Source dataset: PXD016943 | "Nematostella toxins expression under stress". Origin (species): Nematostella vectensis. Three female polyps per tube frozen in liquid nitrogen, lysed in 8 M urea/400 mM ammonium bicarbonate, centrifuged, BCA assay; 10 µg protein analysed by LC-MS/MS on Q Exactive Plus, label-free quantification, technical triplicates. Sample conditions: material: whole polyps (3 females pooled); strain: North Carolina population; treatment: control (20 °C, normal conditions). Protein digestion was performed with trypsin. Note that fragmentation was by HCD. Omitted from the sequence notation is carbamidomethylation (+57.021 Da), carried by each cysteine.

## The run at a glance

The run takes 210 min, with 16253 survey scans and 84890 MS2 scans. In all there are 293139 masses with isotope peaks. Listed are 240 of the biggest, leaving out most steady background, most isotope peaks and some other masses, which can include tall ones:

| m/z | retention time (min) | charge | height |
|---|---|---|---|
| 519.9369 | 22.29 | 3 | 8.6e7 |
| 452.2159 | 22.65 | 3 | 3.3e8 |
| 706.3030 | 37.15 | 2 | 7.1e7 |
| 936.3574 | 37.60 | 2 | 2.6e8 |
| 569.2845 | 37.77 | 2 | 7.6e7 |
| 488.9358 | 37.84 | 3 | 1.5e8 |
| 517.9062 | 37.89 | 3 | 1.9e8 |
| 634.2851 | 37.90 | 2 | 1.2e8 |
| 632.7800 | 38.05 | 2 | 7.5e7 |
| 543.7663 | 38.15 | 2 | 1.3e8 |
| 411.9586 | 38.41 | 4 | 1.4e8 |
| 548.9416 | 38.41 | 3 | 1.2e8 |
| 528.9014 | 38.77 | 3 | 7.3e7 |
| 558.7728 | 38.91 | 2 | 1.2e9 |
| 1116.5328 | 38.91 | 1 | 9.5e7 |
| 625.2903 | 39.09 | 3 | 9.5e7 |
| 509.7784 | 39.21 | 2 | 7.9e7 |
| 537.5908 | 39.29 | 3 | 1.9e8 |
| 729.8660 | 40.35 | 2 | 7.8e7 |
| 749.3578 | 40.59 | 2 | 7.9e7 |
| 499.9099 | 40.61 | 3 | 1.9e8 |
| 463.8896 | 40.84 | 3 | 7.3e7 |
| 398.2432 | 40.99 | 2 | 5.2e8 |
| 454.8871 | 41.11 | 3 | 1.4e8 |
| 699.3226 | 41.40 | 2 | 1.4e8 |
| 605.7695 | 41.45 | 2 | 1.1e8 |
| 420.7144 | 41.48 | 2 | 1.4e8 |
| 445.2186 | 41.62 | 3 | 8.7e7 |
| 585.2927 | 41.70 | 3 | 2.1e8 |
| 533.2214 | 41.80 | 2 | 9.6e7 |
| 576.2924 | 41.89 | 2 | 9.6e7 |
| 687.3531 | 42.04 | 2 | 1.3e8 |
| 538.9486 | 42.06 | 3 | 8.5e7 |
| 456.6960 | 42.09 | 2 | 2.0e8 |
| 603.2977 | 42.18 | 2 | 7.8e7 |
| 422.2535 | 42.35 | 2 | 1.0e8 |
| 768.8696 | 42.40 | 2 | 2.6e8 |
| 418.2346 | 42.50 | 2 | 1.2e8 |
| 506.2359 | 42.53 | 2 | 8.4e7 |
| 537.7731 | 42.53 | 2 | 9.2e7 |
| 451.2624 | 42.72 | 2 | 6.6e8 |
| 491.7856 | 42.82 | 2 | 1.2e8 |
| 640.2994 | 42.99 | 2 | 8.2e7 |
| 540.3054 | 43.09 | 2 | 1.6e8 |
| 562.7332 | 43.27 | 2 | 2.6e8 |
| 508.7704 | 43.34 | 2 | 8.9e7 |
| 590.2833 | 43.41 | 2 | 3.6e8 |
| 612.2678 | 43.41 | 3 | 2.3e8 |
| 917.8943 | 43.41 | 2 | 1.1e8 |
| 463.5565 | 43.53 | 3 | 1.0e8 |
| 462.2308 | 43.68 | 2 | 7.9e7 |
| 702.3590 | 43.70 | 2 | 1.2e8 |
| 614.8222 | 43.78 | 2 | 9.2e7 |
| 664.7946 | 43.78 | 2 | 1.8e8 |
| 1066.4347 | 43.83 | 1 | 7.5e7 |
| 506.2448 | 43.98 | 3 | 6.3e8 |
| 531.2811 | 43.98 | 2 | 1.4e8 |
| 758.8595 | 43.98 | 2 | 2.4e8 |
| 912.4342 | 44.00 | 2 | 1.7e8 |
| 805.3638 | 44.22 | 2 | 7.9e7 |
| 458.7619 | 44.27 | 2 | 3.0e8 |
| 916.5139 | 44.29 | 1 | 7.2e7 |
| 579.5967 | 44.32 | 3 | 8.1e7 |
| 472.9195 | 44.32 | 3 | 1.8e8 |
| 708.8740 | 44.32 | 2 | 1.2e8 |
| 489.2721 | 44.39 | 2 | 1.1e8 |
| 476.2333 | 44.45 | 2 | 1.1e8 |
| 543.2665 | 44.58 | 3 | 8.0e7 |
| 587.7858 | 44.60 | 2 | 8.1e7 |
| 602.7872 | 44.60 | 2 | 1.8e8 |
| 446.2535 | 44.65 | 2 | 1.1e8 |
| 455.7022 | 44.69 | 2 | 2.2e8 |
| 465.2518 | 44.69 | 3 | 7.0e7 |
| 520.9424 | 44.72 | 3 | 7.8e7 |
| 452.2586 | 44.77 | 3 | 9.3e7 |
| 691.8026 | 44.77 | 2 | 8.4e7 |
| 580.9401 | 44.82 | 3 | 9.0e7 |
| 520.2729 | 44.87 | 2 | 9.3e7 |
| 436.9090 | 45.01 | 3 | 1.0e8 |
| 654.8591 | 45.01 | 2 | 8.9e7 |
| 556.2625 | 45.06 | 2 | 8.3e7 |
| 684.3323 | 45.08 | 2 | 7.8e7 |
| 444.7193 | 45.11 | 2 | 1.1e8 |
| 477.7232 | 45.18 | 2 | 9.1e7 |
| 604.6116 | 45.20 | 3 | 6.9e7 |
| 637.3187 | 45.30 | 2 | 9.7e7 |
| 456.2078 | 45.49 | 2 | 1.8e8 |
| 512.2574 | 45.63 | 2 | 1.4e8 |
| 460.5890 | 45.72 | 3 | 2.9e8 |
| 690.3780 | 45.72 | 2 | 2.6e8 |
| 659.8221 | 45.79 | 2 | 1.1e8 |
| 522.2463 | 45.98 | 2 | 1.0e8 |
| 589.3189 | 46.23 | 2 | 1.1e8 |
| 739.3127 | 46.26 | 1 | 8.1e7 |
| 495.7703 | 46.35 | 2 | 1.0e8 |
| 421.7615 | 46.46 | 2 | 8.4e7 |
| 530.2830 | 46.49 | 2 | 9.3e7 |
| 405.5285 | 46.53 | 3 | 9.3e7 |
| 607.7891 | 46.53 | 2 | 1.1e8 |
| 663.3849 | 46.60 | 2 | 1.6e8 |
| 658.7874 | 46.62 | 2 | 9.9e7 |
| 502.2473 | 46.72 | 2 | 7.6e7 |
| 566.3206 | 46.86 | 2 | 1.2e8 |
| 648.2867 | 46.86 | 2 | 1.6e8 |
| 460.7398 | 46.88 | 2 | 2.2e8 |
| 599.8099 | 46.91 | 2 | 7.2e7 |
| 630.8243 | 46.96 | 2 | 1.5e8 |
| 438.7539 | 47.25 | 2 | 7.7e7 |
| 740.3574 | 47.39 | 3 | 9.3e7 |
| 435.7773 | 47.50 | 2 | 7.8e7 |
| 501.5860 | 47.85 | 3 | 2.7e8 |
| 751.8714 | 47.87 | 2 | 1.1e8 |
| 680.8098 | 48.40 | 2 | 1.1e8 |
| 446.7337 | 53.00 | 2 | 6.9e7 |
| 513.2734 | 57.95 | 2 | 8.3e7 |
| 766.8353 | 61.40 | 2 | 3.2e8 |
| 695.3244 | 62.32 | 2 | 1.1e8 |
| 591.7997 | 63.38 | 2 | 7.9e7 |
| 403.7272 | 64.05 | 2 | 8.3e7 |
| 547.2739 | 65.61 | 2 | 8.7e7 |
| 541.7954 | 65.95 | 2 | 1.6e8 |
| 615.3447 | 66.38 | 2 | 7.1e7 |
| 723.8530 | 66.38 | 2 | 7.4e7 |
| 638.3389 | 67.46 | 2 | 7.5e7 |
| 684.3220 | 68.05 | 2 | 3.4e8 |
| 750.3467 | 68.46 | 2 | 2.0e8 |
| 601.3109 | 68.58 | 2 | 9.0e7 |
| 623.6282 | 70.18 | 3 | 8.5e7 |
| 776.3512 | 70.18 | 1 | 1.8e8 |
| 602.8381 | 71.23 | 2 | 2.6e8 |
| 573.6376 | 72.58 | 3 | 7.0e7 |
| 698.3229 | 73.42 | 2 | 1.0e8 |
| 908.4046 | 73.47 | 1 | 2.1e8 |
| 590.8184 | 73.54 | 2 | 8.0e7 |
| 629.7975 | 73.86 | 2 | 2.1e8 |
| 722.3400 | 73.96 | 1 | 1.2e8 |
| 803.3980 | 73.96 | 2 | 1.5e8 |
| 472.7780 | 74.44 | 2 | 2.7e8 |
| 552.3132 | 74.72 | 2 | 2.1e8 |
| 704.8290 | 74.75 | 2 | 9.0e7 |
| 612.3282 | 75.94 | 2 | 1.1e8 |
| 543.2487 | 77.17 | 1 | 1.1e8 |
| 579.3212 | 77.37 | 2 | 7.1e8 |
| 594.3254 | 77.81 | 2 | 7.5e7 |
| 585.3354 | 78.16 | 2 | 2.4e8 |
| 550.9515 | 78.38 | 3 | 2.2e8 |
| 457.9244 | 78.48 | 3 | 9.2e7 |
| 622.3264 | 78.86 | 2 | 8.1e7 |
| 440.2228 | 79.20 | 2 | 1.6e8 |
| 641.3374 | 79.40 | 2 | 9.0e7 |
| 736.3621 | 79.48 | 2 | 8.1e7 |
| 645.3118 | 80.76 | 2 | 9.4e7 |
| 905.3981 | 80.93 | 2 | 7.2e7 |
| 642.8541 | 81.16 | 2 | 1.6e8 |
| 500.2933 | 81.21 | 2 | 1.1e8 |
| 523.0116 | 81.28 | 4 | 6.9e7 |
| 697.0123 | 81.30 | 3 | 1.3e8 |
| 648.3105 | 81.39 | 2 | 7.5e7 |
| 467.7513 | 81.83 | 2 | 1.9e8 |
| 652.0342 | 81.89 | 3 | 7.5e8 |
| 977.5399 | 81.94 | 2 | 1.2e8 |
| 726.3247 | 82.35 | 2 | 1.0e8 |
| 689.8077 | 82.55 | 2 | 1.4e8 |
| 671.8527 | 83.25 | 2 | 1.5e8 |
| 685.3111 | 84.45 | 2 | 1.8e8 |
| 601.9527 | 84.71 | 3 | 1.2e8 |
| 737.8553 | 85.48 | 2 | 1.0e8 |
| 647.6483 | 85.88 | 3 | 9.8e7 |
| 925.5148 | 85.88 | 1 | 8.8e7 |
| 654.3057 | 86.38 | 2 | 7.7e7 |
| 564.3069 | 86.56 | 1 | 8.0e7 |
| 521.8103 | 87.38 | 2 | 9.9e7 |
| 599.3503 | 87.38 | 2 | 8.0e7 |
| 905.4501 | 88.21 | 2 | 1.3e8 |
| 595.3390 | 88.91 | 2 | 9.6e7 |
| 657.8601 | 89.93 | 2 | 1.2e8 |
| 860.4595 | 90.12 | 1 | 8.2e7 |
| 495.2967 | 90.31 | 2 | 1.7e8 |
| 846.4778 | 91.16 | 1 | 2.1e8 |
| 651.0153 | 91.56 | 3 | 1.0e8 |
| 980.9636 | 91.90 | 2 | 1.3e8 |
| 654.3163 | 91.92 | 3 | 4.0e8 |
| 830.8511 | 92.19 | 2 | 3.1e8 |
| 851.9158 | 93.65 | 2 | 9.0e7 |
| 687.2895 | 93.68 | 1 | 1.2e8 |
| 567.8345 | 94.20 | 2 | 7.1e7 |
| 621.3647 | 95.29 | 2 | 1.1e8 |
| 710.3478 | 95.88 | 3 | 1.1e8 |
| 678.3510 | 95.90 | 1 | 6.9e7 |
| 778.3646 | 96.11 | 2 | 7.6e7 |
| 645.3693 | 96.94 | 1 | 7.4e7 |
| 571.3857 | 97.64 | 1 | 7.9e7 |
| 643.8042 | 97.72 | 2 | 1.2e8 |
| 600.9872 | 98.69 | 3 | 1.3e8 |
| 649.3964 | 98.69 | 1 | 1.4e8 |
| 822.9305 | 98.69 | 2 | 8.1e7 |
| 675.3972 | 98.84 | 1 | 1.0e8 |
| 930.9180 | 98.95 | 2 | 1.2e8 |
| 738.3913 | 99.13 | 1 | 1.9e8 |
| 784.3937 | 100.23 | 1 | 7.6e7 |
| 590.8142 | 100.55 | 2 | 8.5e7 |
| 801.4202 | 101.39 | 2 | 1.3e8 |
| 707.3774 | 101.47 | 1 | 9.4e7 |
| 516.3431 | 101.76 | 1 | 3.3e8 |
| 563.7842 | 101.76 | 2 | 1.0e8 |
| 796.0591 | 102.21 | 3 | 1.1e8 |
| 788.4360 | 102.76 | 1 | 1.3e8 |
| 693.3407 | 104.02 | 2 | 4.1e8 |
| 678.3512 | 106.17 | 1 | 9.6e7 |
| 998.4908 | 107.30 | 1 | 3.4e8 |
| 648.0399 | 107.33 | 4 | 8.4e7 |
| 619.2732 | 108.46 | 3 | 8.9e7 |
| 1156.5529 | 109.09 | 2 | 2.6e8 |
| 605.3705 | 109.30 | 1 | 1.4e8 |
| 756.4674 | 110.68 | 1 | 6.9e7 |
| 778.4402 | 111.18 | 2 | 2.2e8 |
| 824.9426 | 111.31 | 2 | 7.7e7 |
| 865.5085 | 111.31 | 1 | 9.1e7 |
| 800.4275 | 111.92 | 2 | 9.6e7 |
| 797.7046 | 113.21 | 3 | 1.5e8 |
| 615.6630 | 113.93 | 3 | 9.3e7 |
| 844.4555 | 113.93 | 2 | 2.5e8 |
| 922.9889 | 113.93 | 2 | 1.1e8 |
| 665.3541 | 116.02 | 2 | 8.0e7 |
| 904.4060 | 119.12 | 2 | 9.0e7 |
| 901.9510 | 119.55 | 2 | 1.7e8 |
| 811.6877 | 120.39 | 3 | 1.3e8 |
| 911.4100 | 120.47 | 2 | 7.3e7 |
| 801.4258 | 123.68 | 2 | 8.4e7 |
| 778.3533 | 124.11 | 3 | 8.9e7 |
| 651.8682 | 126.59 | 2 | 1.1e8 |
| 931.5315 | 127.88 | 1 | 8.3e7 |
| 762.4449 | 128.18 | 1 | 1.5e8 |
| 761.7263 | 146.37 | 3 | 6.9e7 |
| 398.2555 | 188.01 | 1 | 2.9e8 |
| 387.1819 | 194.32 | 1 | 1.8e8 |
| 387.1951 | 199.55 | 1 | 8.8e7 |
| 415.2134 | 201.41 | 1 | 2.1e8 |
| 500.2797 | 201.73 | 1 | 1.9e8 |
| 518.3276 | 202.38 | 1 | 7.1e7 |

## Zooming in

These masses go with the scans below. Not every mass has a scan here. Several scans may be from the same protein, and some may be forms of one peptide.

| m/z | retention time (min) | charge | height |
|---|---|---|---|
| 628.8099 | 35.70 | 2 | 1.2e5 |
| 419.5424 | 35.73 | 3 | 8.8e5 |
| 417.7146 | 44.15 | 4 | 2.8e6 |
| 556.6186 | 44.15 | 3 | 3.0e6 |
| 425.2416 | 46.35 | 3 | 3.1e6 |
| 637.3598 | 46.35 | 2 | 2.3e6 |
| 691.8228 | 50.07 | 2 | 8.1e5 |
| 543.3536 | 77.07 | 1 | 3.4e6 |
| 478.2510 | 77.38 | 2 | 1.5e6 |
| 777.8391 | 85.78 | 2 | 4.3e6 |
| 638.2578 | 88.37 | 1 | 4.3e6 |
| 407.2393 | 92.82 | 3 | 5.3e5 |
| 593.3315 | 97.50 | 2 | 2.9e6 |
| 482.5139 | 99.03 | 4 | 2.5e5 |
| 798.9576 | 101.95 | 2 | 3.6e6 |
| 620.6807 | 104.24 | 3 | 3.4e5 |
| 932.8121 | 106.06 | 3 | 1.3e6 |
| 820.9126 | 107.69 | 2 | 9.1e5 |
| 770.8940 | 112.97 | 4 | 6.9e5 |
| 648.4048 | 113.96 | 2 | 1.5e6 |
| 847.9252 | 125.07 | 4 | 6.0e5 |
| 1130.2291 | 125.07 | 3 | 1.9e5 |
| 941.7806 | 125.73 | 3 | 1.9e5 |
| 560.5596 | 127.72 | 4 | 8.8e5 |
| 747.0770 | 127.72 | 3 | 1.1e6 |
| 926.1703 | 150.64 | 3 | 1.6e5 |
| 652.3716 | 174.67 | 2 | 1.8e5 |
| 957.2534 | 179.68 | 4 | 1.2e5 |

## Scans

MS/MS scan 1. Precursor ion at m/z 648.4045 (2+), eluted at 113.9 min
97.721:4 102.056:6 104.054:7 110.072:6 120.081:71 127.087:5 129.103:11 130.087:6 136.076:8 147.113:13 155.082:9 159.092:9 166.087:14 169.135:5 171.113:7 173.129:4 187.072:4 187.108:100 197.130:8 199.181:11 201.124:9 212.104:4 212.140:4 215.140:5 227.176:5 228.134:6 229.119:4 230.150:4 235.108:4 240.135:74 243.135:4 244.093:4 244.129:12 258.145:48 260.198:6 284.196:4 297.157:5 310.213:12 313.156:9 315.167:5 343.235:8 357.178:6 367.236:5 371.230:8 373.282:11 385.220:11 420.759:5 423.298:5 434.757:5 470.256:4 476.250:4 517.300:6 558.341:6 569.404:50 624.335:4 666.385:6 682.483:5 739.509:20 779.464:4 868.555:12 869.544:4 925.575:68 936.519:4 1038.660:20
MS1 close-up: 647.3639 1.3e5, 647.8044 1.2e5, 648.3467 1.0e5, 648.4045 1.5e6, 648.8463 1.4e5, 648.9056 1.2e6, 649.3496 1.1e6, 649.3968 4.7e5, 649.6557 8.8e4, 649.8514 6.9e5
Possible sequences:
1. GSIIGEGIPVLLK, 0.99
Matched peaks: 147.113 y(1) +K, 260.198 y(2) +L, 373.282 y(3) +L, 569.404 y(5) +PV, 682.483 y(6) +I, 739.509 y(7) +G, 868.555 y(8) +E, 925.575 y(9) +G, 1038.660 y(10) +I, 258.145 b(3) +GSI, 371.230 b(4) +I, 129.103 y(1)-H2O, 130.087 y(1)-NH3, 240.135 b(3)-H2O, 230.150 a(3), 343.235 a(4), 169.135 internal-PV-CO, 171.113 internal-IG, 173.129 internal-SI-CO, 187.072 internal-GE, 197.130 internal-PV, 199.181 internal-II-CO, 201.124 internal-SI, 227.176 internal-II, 244.093 internal-GEG, 284.196 internal-IIG, 310.213 internal-IPV, 357.178 internal-IGEG, 367.236 internal-GIPV, 423.298 internal-IPVL, 102.056 imm. E

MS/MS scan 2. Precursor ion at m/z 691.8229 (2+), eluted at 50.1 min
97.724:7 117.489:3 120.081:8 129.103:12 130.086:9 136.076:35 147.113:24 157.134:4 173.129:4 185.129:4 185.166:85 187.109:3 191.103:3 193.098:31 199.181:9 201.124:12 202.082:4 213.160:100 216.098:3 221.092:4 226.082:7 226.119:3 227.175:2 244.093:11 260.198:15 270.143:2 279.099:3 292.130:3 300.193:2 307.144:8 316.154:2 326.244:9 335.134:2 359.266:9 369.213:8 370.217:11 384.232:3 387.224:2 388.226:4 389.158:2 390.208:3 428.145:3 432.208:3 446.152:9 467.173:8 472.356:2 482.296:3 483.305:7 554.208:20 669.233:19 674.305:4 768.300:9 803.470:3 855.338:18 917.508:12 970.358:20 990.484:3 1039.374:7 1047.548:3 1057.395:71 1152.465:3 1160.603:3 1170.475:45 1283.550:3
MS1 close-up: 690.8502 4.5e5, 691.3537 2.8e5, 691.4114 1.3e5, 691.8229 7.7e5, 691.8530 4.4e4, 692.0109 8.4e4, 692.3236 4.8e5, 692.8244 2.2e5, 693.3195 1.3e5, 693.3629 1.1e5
Possible sequences:
1. VLISDSVDSCCK, 0.99
Matched peaks: 147.113 y(1) +K, 307.144 y(2) +C, 467.173 y(3) +C, 554.208 y(4) +S, 669.233 y(5) +D, 768.300 y(6) +V, 855.338 y(7) +S, 970.358 y(8) +D, 1057.395 y(9) +S, 1170.475 y(10) +I, 1283.550 y(11) +L, 213.160 b(2) +VL, 326.244 b(3) +I, 129.103 y(1)-H2O, 130.086 y(1)-NH3, 1039.374 y(9)-H2O, 1152.465 y(10)-H2O, 185.166 a(2), 173.129 internal-IS-CO, 187.109 internal-SV, 199.181 internal-LI-CO, 201.124 internal-IS, 227.175 internal-LI

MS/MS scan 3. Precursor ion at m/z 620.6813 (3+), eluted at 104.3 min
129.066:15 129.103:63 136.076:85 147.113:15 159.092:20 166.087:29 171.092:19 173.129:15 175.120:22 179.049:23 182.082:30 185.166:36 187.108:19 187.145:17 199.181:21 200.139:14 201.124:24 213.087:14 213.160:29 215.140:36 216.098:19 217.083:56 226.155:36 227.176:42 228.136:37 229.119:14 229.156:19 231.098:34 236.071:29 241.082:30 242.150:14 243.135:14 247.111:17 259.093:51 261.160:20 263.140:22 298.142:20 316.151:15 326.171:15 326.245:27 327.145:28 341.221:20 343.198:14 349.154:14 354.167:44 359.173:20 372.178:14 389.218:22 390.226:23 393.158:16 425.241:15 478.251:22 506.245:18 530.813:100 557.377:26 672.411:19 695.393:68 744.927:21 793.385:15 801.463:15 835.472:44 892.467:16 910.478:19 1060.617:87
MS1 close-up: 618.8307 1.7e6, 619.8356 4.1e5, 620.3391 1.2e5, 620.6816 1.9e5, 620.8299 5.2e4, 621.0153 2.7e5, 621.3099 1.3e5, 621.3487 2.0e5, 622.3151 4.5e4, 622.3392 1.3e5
Possible sequences:
1. EELVSEIPKYDGLIVR, 0.99
Matched peaks: 175.120 y(1) +R, 557.377 y(5), 672.411 y(6) +D, 835.472 y(7) +Y, 1060.617 y(9) +PK, 530.813 y(9)(2+), 695.393 y(12)(2+) +SEI, 744.927 y(13)(2+) +V, 801.463 y(14)(2+) +L, 259.093 b(2) +EE, 372.178 b(3) +L, 241.082 b(2)-H2O, 354.167 b(3)-H2O, 231.098 a(2), 298.142 internal-VSE-H2O, 316.151 internal-VSE, 326.245 internal-LIV, 389.218 internal-PKY, 136.076 imm. Y

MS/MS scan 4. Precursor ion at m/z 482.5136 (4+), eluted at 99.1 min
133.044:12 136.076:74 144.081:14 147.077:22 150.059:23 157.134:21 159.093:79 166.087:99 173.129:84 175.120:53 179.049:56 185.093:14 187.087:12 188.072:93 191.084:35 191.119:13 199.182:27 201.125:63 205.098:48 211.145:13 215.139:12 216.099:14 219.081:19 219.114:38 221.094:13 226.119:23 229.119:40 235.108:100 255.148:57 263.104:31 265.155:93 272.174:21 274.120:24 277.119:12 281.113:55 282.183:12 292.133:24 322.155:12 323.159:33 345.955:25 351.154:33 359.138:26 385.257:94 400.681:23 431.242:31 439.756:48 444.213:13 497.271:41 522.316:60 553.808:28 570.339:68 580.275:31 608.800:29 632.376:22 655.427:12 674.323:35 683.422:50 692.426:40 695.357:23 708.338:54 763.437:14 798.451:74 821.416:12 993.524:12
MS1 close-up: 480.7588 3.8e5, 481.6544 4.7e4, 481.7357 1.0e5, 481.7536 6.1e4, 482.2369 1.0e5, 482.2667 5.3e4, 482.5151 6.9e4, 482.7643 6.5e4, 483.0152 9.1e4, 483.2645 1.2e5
Possible sequences:
1. LEHAEQLLDWGIHPIR, 0.99
Matched peaks: 175.120 y(1) +R, 385.257 y(3) +PI, 522.316 y(4) +H, 692.426 y(6) +GI, 439.756 y(7)(2+) +W, 993.524 y(8) +D, 497.271 y(8)(2+), 553.808 y(9)(2+) +L, 226.119 b(4)(2+), 580.275 b(5) +E, 708.338 b(6) +Q, 821.416 b(7) +L, 431.242 y(7)-NH3(2+), 215.139 a(2), 359.138 internal-DWG, 159.093 imm. W

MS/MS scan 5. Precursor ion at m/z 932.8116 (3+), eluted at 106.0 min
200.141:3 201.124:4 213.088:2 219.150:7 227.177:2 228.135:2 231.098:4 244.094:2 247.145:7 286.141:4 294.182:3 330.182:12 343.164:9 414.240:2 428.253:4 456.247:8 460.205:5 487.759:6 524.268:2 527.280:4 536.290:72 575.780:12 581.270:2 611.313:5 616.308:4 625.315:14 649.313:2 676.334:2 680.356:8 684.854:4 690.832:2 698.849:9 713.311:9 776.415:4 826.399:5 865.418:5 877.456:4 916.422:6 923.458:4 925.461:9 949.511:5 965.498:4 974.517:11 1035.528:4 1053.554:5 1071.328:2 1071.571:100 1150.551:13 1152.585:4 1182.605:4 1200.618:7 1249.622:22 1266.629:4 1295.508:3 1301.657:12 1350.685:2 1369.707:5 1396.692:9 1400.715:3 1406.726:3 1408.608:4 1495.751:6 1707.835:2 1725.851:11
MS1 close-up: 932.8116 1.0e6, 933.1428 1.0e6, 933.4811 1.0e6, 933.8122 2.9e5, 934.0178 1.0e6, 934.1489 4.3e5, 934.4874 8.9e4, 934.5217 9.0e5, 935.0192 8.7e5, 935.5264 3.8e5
Possible sequences:
1. GLESGHVGGAGLDVFVTEPPTGSSADLVK, 0.90
Matched peaks: 776.415 y(8), 974.517 y(10) +PT, 487.759 y(10)(2+), 1071.571 y(11) +P, 536.290 y(11)(2+), 1200.618 y(12) +E, 1301.657 y(13) +T, 581.270 b(6), 865.418 b(10), 1035.528 b(12) +GL, 1150.551 b(13) +D, 575.780 b(13)(2+), 1249.622 b(14) +V, 625.315 b(14)(2+), 1396.692 b(15) +F, 698.849 b(15)(2+), 1495.751 b(16) +V, 1725.851 b(18) +TE, 1053.554 y(11)-H2O, 527.280 y(11)-H2O(2+), 1182.605 y(12)-H2O, 616.308 b(14)-H2O(2+), 1707.835 b(18)-H2O, 201.124 internal-VT, 213.088 internal-TE-H2O, 219.150 internal-VF-CO, 231.098 internal-TE, 247.145 internal-VF, 286.141 internal-GLD, 343.164 internal-PTGS

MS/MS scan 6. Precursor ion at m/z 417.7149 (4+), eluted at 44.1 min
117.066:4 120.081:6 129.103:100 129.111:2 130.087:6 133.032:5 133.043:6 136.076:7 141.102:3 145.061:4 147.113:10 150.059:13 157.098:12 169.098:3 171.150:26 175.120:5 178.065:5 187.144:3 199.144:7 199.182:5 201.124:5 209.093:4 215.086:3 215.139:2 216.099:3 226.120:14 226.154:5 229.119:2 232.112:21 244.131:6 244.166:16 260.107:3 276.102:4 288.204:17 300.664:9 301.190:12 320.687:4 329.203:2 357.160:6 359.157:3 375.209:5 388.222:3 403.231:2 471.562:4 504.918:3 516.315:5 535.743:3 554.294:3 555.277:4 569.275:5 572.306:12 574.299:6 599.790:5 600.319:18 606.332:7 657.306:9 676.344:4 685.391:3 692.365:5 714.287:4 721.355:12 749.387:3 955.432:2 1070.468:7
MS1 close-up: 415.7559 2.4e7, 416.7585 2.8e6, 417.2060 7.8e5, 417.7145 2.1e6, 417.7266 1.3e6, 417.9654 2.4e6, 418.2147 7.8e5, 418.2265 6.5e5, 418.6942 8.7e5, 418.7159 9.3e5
Possible sequences:
1. GVVVDKDMSHPQMPK, 0.99
Matched peaks: 147.113 y(1) +K, 244.166 y(2) +P, 375.209 y(3) +M, 600.319 y(5) +PQ, 300.664 y(5)(2+), 535.743 y(9)(2+), 599.790 y(10)(2+) +K, 657.306 y(11)(2+) +D, 471.562 y(12)(3+) +V, 157.098 b(2) +GV, 130.087 y(1)-NH3, 226.154 y(2)-H2O, 129.103 a(2), 171.150 internal-VV-CO, 199.144 internal-VV, 226.120 internal-PQ, 232.112 internal-QM-CO, 244.131 internal-DK, 260.107 internal-QM, 357.160 internal-PQM, 359.157 internal-DKD

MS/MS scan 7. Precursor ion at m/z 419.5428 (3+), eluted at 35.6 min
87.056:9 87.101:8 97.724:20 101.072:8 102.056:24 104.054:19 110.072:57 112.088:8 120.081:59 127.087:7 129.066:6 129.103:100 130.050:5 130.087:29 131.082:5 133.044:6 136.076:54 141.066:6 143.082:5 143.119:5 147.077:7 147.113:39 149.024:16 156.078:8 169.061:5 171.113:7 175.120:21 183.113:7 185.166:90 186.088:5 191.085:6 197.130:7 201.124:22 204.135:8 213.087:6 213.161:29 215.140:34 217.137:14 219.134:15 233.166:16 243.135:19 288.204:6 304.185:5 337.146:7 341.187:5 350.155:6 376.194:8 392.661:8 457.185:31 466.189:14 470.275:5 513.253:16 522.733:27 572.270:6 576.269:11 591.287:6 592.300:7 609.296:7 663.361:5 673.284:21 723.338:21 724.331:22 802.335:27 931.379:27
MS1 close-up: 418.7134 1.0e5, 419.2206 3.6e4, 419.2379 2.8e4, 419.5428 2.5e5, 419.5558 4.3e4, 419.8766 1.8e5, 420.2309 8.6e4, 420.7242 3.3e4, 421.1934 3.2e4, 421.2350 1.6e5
Possible sequences:
1. LVIEECHNSR, 0.99
Matched peaks: 175.120 y(1) +R, 376.194 y(3) +NS, 513.253 y(4) +H, 673.284 y(5) +C, 337.146 y(5)(2+), 802.335 y(6) +E, 931.379 y(7) +E, 466.189 y(7)(2+), 522.733 y(8)(2+) +I, 572.270 y(9)(2+) +V, 213.161 b(2) +LV, 392.661 y(6)-H2O(2+), 457.185 y(7)-H2O(2+), 185.166 a(2), 87.056 imm. N, 102.056 imm. E, 110.072 imm. H, 112.088 imm. R-NH3, 133.044 imm. C(cam)

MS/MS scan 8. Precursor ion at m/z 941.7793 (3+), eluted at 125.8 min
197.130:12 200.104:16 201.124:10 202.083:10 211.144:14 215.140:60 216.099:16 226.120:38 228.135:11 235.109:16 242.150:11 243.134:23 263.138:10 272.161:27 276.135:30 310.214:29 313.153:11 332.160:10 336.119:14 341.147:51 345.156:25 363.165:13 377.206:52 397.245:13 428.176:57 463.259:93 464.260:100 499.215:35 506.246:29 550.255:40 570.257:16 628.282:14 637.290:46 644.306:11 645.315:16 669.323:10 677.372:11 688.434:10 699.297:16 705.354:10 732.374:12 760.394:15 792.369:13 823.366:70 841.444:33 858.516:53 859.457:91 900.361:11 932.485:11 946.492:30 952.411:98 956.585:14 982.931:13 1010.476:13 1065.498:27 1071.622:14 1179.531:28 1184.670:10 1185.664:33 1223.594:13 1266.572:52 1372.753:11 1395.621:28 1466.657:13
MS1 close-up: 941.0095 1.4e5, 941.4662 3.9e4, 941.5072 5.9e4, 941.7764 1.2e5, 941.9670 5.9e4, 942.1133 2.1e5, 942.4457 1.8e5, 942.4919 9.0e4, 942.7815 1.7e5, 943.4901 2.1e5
Possible sequences:
1. TIGYDPLVSPQDAAESNIEWMETEK, 0.99
Matched peaks: 377.206 y(3) +TEK, 506.246 y(4) +E, 637.290 y(5) +M, 823.366 y(6) +W, 952.411 y(7) +E, 1065.498 y(8) +I, 1179.531 y(9) +N, 1266.572 y(10) +S, 1395.621 y(11) +E, 1466.657 y(12) +A, 982.931 y(17)(2+), 215.140 b(2) +TI, 272.161 b(3) +G, 550.255 b(5) +YD, 760.394 b(7) +PL, 859.457 b(8) +V, 946.492 b(9) +S, 197.130 b(2)-H2O, 841.444 b(8)-H2O, 202.083 internal-SN, 211.144 internal-PL, 226.120 internal-PQ, 228.135 internal-NI, 243.134 internal-IE, 310.214 internal-PLV, 313.153 internal-SPQ, 336.119 internal-GYD, 341.147 internal-PQD, 397.245 internal-PLVS, 428.176 internal-SPQD

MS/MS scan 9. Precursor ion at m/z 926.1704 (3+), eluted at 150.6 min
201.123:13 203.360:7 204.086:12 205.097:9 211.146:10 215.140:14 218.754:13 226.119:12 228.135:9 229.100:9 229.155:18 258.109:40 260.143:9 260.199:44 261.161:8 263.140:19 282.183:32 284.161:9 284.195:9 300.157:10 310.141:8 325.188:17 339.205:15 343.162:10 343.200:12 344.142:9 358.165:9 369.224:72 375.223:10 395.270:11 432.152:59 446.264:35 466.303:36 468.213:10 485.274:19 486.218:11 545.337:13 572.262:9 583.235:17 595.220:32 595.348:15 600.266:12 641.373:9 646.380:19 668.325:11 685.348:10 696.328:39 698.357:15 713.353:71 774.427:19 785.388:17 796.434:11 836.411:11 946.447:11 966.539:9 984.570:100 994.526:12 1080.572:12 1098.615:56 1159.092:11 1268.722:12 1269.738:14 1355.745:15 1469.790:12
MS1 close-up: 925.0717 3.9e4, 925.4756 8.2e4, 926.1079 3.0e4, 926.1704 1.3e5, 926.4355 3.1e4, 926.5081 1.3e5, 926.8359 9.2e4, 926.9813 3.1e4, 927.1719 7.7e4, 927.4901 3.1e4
Possible sequences:
1. ADALDNIPLALAENSGLNPIQTVADIK, 0.99
Matched peaks: 260.199 y(2) +IK, 375.223 y(3) +D, 446.264 y(4) +A, 545.337 y(5) +V, 646.380 y(6) +T, 774.427 y(7) +Q, 984.570 y(9) +PI, 1098.615 y(10) +N, 1268.722 y(12) +GL, 1355.745 y(13) +S, 1469.790 y(14) +N, 258.109 b(3) +ADA, 486.218 b(5) +LD, 600.266 b(6) +N, 713.353 b(7) +I, 994.526 b(10) +PLA, 468.213 b(5)-H2O, 583.235 b(6)-NH3, 696.328 b(7)-NH3, 685.348 a(7), 201.123 internal-TV, 211.146 internal-IP, 228.135 internal-NI, 282.183 internal-PLA, 300.157 internal-DAL, 325.188 internal-NIP, 339.205 internal-PIQ, 343.162 internal-LDN, 343.200 internal-IQT, 466.303 internal-PLALA, 595.348 internal-PLALAE

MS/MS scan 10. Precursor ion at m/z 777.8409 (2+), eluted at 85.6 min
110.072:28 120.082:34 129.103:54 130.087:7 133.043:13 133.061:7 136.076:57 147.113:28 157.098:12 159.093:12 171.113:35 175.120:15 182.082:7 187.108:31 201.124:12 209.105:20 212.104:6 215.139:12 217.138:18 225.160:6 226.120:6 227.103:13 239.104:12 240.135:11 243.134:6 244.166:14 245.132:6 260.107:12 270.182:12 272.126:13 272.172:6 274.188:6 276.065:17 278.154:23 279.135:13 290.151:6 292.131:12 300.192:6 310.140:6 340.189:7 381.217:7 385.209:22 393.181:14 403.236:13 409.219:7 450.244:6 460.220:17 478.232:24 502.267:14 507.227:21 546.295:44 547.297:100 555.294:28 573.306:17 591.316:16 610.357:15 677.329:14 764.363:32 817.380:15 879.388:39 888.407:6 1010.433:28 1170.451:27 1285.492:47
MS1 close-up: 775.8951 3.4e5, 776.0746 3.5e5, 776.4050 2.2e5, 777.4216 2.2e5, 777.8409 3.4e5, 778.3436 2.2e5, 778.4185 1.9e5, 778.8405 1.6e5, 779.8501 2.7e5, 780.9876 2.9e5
Possible sequences:
1. LGVDCMDSGINDMK, 0.99
Matched peaks: 147.113 y(1) +K, 278.154 y(2) +M, 393.181 y(3) +D, 507.227 y(4) +N, 677.329 y(6) +GI, 764.363 y(7) +S, 879.388 y(8) +D, 1010.433 y(9) +M, 1285.492 y(11) +DC, 171.113 b(2) +LG, 270.182 b(3) +V, 385.209 b(4) +D, 129.103 y(1)-H2O, 130.087 y(1)-NH3, 272.126 internal-GVD, 133.043 imm. C(cam)

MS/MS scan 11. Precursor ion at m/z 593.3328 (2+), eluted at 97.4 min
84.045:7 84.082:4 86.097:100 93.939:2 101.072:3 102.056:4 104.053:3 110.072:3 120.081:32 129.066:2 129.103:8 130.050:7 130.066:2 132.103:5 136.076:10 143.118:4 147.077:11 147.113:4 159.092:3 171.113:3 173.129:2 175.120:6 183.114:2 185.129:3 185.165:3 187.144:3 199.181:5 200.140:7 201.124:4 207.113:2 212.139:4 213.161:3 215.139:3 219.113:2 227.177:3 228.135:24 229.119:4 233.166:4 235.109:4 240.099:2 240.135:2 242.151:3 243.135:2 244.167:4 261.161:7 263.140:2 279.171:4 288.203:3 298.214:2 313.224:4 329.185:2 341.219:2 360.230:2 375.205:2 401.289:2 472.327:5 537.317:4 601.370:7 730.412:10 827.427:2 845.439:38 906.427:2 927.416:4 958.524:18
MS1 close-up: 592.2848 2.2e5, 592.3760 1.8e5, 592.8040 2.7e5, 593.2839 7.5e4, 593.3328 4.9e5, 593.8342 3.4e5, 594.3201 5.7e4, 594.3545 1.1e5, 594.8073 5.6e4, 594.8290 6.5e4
Possible sequences:
1. GGIIDEEALLR, 0.99
Matched peaks: 175.120 y(1) +R, 288.203 y(2) +L, 401.289 y(3) +L, 472.327 y(4) +A, 601.370 y(5) +E, 730.412 y(6) +E, 845.439 y(7) +D, 958.524 y(8) +I, 228.135 b(3) +GGI, 341.219 b(4) +I, 827.427 y(7)-H2O, 200.140 a(3), 313.224 a(4), 143.118 internal-GI-CO, 171.113 internal-GI, 185.129 internal-AL, 199.181 internal-II-CO, 201.124 internal-ID-CO, 227.177 internal-II, 229.119 internal-ID, 298.214 internal-ALL, 84.045 imm. E-H2O, 86.097 imm. L/I, 102.056 imm. E

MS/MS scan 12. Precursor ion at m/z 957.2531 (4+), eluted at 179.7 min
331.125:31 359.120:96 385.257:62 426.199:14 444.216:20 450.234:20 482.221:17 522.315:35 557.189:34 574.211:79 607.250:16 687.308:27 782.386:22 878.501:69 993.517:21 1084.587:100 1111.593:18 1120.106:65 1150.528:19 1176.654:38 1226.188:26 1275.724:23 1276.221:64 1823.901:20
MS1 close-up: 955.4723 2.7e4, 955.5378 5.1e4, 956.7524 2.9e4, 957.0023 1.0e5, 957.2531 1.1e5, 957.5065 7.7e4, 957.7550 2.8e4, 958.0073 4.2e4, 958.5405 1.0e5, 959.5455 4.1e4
Possible sequences:
1. SQDNEIGDGTTGVVVLAGALLEHAEQLLDWGIHPIR selected as M+2, 0.90
Matched peaks: 385.257 y(3) +PIR, 522.315 y(4) +H, 878.501 y(7) +WGI, 993.517 y(8) +D, 1084.587 y(19)(2+), 1120.106 y(20)(2+) +A, 1176.654 y(21)(2+) +L, 1226.188 y(22)(2+) +V, 1275.724 y(23)(2+) +V, 331.125 b(3) +SQD, 574.211 b(5) +NE, 1111.593 y(20)-NH3(2+), 557.189 b(5)-NH3, 359.120 internal-DNE, 1276.221 y(23)(2+) iso1

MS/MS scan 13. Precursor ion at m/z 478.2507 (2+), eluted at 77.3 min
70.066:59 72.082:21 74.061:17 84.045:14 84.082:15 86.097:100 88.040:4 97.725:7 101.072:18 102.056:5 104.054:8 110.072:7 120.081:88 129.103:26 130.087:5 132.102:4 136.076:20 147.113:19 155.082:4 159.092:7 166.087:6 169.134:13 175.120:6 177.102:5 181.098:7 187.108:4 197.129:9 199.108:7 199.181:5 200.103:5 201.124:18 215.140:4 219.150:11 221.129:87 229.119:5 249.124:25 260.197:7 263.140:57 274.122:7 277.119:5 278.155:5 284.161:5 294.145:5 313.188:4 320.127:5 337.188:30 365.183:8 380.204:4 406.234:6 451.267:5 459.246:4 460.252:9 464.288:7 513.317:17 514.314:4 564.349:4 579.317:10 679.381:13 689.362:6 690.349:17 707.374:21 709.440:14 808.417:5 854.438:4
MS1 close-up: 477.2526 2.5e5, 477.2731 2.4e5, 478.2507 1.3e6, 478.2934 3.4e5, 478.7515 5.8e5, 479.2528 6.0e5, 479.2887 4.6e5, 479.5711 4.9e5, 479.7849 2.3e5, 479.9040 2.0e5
Possible sequences:
1. FEDIYIR, 0.98
Matched peaks: 175.120 y(1) +R, 451.267 y(3) +YI, 564.349 y(4) +I, 679.381 y(5) +D, 808.417 y(6) +E, 277.119 b(2) +FE, 249.124 a(2), 84.045 imm. E-H2O, 86.097 imm. L/I, 88.040 imm. D, 102.056 imm. E, 120.081 imm. F, 136.076 imm. Y

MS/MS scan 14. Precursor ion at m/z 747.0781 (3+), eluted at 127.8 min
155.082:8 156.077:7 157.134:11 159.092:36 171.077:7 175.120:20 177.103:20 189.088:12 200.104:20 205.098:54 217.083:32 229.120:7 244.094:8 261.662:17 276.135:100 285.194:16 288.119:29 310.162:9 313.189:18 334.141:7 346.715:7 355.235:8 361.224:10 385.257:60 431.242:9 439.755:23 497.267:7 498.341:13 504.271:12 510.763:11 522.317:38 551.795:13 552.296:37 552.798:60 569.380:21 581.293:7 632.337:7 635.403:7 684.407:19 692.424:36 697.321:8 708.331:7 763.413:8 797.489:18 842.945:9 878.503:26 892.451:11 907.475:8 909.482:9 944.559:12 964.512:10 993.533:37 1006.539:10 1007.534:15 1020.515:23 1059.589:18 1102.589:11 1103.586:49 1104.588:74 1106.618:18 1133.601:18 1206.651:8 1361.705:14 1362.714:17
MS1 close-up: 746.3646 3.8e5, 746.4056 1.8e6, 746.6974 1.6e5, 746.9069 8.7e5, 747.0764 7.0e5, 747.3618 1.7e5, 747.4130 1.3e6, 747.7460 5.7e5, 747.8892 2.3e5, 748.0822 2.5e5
Compared with scan 4, this peptide measures about 312.19 Da heavier. The peaks in common include scan 4's y(1), y(3), y(4), y(6), y(7)(2+), y(8) and y(8)(2+). Moved by the same mass: that scan's b(5) to 892.451 (b(9) here), b(6) to 1020.515 (b(10) here), b(7) to 1133.601 (b(11) here).
Possible sequences:
1. AGALLEHAEQLLDWGIHPIR, 0.99
Matched peaks: 175.120 y(1) +R, 385.257 y(3) +PI, 522.317 y(4) +H, 261.662 y(4)(2+), 635.403 y(5) +I, 692.424 y(6) +G, 346.715 y(6)(2+), 878.503 y(7) +W, 439.755 y(7)(2+), 993.533 y(8) +D, 497.267 y(8)(2+), 1106.618 y(9) +L, 842.945 y(14)(2+), 907.475 y(15)(2+) +E, 200.104 b(3) +AGA, 313.189 b(4) +L, 763.413 b(8), 892.451 b(9) +E, 1020.515 b(10) +Q, 510.763 b(10)(2+), 1133.601 b(11) +L, 1361.705 b(13) +LD, 431.242 y(7)-NH3(2+), 285.194 a(4), 355.235 internal-QLL, 159.092 imm. W, 1362.714 b(13) iso1

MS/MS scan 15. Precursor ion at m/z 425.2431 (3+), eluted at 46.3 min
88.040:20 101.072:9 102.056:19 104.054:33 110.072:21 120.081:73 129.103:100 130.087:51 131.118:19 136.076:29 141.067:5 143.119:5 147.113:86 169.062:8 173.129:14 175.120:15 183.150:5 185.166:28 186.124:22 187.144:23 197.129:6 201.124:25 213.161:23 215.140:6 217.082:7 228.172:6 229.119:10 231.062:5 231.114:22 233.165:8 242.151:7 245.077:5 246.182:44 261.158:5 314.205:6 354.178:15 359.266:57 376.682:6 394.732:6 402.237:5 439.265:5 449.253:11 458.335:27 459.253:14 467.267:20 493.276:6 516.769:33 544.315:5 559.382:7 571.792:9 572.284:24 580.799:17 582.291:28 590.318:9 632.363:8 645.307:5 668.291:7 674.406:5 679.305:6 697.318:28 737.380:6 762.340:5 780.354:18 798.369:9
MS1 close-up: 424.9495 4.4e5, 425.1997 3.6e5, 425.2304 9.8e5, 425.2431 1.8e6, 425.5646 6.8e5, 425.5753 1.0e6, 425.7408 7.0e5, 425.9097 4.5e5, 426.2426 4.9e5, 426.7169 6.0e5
Possible sequences:
1. EGGKLDDTVLVK, 0.99
Matched peaks: 147.113 y(1) +K, 246.182 y(2) +V, 359.266 y(3) +L, 458.335 y(4) +V, 559.382 y(5) +T, 674.406 y(6) +D, 129.103 y(1)-H2O, 130.087 y(1)-NH3, 228.172 y(2)-H2O, 169.062 b(2)-H2O, 354.178 b(4)-H2O, 467.267 b(5)-H2O, 582.291 b(6)-H2O, 697.318 b(7)-H2O, 798.369 b(8)-H2O, 102.056 a(1), 88.040 imm. D

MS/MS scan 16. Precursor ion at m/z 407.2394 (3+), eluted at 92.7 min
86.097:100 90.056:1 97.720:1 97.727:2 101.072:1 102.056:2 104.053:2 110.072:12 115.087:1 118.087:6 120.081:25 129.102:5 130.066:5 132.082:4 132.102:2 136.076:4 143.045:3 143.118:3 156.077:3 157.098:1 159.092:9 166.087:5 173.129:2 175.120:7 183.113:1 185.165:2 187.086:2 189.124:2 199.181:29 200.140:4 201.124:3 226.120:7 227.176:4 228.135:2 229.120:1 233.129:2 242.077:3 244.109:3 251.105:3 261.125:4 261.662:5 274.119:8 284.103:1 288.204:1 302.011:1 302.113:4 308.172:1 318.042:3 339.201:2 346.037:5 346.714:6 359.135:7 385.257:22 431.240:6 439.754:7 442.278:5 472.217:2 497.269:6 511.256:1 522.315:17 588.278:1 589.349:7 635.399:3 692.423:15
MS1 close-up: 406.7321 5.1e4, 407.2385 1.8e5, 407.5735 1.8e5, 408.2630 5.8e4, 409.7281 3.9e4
Relative to scan 4, this peptide measures about 707.33 Da lighter. The peaks in common include scan 4's y(1), y(3), y(4), y(6), y(7)(2+) and y(8)(2+).
Possible sequences:
1. LLDWGIHPIR, 0.99
Matched peaks: 175.120 y(1) +R, 288.204 y(2) +I, 385.257 y(3) +P, 522.315 y(4) +H, 261.662 y(4)(2+), 635.399 y(5) +I, 692.423 y(6) +G, 346.714 y(6)(2+), 439.754 y(7)(2+) +W, 497.269 y(8)(2+) +D, 227.176 b(2) +LL, 431.240 y(7)-NH3(2+), 199.181 a(2), 201.124 internal-LD-CO, 229.120 internal-LD, 244.109 internal-WG, 274.119 internal-DW-CO, 302.113 internal-DW, 308.172 internal-GIH, 359.135 internal-DWG, 472.217 internal-LDWG, 86.097 imm. L/I, 110.072 imm. H, 159.092 imm. W

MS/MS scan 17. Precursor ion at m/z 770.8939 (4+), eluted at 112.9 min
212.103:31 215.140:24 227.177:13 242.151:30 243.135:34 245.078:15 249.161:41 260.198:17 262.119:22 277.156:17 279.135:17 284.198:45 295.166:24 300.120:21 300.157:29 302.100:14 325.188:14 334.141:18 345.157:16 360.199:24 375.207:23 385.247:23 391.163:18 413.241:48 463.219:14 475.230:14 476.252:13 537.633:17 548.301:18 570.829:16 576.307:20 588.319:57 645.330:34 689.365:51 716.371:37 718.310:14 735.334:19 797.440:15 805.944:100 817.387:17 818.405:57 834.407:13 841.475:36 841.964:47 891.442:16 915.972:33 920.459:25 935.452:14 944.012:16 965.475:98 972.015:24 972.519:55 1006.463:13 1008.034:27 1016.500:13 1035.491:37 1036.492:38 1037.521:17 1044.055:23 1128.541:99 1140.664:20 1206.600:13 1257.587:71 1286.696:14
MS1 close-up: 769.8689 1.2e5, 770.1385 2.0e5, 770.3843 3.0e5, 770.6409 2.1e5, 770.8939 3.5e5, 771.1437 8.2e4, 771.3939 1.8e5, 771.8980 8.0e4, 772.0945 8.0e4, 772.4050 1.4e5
Possible sequences: unassigned

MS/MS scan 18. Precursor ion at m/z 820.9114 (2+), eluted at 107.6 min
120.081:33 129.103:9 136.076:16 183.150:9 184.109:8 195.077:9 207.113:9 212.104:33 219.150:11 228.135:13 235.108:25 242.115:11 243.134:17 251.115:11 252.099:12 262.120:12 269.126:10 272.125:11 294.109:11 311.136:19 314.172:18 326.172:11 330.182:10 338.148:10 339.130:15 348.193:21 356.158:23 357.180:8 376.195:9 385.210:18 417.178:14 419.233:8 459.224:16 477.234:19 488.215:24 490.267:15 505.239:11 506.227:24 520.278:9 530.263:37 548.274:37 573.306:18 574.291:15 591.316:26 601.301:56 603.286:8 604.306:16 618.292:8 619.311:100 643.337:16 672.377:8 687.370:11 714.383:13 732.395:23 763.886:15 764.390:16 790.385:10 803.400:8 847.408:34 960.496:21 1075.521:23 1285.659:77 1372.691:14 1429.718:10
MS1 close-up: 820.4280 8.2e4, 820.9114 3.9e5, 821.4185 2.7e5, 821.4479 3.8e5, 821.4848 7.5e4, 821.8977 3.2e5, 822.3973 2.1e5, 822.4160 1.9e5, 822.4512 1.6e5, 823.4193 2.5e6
Possible sequences:
1. NPGSPLDLGWVENSR, 0.99
Matched peaks: 376.195 y(3) +NSR, 505.239 y(4) +E, 604.306 y(5) +V, 790.385 y(6) +W, 847.408 y(7) +G, 960.496 y(8) +L, 1075.521 y(9) +D, 1285.659 y(11) +PL, 643.337 y(11)(2+), 1372.691 y(12) +S, 1429.718 y(13) +G, 763.886 y(14)(2+) +P, 212.104 b(2) +NP, 269.126 b(3) +G, 356.158 b(4) +S, 488.215 y(4)-NH3, 195.077 b(2)-NH3, 251.115 b(3)-H2O, 252.099 b(3)-NH3, 338.148 b(4)-H2O, 339.130 b(4)-NH3, 184.109 a(2), 242.115 internal-PGS, 326.172 internal-PLD, 764.390 y(14)(2+) iso1

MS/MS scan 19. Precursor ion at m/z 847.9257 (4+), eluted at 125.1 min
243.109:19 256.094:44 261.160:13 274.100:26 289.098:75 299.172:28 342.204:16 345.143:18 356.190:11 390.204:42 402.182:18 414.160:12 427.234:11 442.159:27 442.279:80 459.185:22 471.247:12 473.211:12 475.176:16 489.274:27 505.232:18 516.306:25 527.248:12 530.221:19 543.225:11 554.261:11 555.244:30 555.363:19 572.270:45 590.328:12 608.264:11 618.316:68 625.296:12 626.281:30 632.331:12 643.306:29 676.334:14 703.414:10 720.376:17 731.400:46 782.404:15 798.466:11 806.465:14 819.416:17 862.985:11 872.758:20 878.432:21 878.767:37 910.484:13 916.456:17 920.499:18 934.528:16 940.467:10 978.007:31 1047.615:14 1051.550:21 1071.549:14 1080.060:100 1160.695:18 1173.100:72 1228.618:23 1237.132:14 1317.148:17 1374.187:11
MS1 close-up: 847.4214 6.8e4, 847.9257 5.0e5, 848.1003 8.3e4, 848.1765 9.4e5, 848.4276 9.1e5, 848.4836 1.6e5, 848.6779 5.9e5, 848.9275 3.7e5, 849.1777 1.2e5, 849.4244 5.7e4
Possible sequences:
1. DTGANLAICQWGFDDEANHLLLQNHLPAVR, 0.99
Matched peaks: 442.279 y(4), 555.363 y(5) +L, 806.465 y(7) +NH, 934.528 y(8) +Q, 1047.615 y(9) +L, 1160.695 y(10) +L, 798.466 y(14)(2+), 862.985 y(15)(2+) +E, 920.499 y(16)(2+) +D, 978.007 y(17)(2+) +D, 1051.550 y(18)(2+) +F, 1080.060 y(19)(2+) +G, 720.376 y(19)(3+), 1173.100 y(20)(2+) +W, 782.404 y(20)(3+), 1237.132 y(21)(2+) +Q, 1317.148 y(22)(2+) +C, 878.432 y(22)(3+), 345.143 b(4), 459.185 b(5) +N, 572.270 b(6) +L, 643.306 b(7) +A, 1071.549 y(19)-NH3(2+), 1228.618 y(21)-NH3(2+), 256.094 b(3)-H2O, 442.159 b(5)-NH3, 554.261 b(6)-H2O, 555.244 b(6)-NH3, 625.296 b(7)-H2O, 626.281 b(7)-NH3, 243.109 internal-QN, 289.098 internal-CQ, 299.172 internal-ANL, 402.182 internal-ICQ, 475.176 internal-CQW, 878.767 y(22)(3+) iso1

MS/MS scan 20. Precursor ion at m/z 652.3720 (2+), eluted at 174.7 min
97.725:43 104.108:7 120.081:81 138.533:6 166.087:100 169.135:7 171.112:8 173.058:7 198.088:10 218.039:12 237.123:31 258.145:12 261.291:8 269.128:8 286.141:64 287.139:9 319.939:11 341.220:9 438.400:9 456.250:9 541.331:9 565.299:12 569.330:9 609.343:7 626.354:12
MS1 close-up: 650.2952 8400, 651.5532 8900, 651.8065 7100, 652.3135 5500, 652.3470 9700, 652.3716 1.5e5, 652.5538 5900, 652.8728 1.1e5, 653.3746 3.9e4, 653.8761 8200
Possible sequences:
1. DGLLGLGILGGTAF, 0.99
Matched peaks: 166.087 y(1) +F, 237.123 y(2) +A, 565.299 y(6), 173.058 b(2) +DG, 286.141 b(3) +L, 456.250 b(5) +LG, 569.330 b(6) +L, 626.354 b(7) +G, 258.145 a(3), 171.112 internal-GL, 341.220 internal-GLLG, 120.081 imm. F

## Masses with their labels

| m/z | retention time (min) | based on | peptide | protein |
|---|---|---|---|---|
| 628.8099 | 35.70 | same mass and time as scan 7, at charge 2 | LVIEECHNSR | T-complex protein 1 subunit epsilon (A7RGP0) |
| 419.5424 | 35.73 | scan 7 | LVIEECHNSR | T-complex protein 1 subunit epsilon (A7RGP0) |
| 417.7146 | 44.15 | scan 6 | GVVVDKDMSHPQMPK | T-complex protein 1 subunit epsilon (A7RGP0) |
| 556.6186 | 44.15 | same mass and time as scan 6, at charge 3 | GVVVDKDMSHPQMPK | T-complex protein 1 subunit epsilon (A7RGP0) |
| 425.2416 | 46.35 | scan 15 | EGGKLDDTVLVK | T-complex protein 1 subunit epsilon (A7RGP0) |
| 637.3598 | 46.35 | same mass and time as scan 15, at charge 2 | EGGKLDDTVLVK | T-complex protein 1 subunit epsilon (A7RGP0) |
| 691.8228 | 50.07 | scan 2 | VLISDSVDSCCK | D-3-phosphoglycerate dehydrogenase (A7SFV8) |
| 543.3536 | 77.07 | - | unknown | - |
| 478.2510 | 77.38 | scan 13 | FEDIYIR | Mitochondrial fission 1 protein (A7SM21) |
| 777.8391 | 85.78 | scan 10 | LGVDCMDSGINDMK | T-complex protein 1 subunit epsilon (A7RGP0) |
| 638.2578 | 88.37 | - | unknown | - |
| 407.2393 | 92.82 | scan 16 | LLDWGIHPIR | T-complex protein 1 subunit epsilon (A7RGP0) |
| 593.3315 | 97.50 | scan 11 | GGIIDEEALLR | D-3-phosphoglycerate dehydrogenase (A7SFV8) |
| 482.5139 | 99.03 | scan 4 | LEHAEQLLDWGIHPIR | T-complex protein 1 subunit epsilon (A7RGP0) |
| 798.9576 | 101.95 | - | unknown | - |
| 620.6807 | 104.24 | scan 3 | EELVSEIPKYDGLIVR | D-3-phosphoglycerate dehydrogenase (A7SFV8) |
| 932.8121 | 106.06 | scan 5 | GLESGHVGGAGLDVFVTEPPTGSSADLVK | D-3-phosphoglycerate dehydrogenase (A7SFV8) |
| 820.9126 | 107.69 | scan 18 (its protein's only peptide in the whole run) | NPGSPLDLGWVENSR | Deoxyribose-phosphate aldolase (A7S9A2) (rests on one peptide) |
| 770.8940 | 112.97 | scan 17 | unknown | - |
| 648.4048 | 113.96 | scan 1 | GSIIGEGIPVLLK | D-3-phosphoglycerate dehydrogenase (A7SFV8) |
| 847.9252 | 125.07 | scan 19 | DTGANLAICQWGFDDEANHLLLQNHLPAVR | T-complex protein 1 subunit epsilon (A7RGP0) |
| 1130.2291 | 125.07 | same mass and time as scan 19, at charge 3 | DTGANLAICQWGFDDEANHLLLQNHLPAVR | T-complex protein 1 subunit epsilon (A7RGP0) |
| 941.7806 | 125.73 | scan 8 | TIGYDPLVSPQDAAESNIEWMETEK | D-3-phosphoglycerate dehydrogenase (A7SFV8) |
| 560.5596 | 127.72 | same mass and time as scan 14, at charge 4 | AGALLEHAEQLLDWGIHPIR | T-complex protein 1 subunit epsilon (A7RGP0) |
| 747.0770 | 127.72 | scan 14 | AGALLEHAEQLLDWGIHPIR | T-complex protein 1 subunit epsilon (A7RGP0) |
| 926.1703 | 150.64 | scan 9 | ADALDNIPLALAENSGLNPIQTVADIK | T-complex protein 1 subunit epsilon (A7RGP0) |
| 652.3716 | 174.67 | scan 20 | DGLLGLGILGGTAF | Mitochondrial fission 1 protein (A7SM21) |
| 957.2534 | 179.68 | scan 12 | SQDNEIGDGTTGVVVLAGALLEHAEQLLDWGIHPIR selected as M+2 | T-complex protein 1 subunit epsilon (A7RGP0) |

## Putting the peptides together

- Scans 1, 2, 3, 5, 8 and 11: 6 peptides of D-3-phosphoglycerate dehydrogenase (NEMVEDRAFT_v1g170150, A7SFV8). These scans cover residues 9-20, 39-54, 171-195, 237-276 and 428-440 of its 487 residues.
- Scans 4, 6, 7, 9, 10, 12, 14, 15, 16 and 19: 10 peptides of T-complex protein 1 subunit epsilon (NEMVEDRAFT_v1g233945, A7RGP0). These scans cover residues 103-138, 221-247, 300-329, 378-387, 458-484 and 495-508 of its 546 residues.
- Scans 13 and 20: 2 peptides of Mitochondrial fission 1 protein (NEMVEDRAFT_v1g214369, A7SM21). These scans cover residues 13-19 and 115-128 of its 146 residues.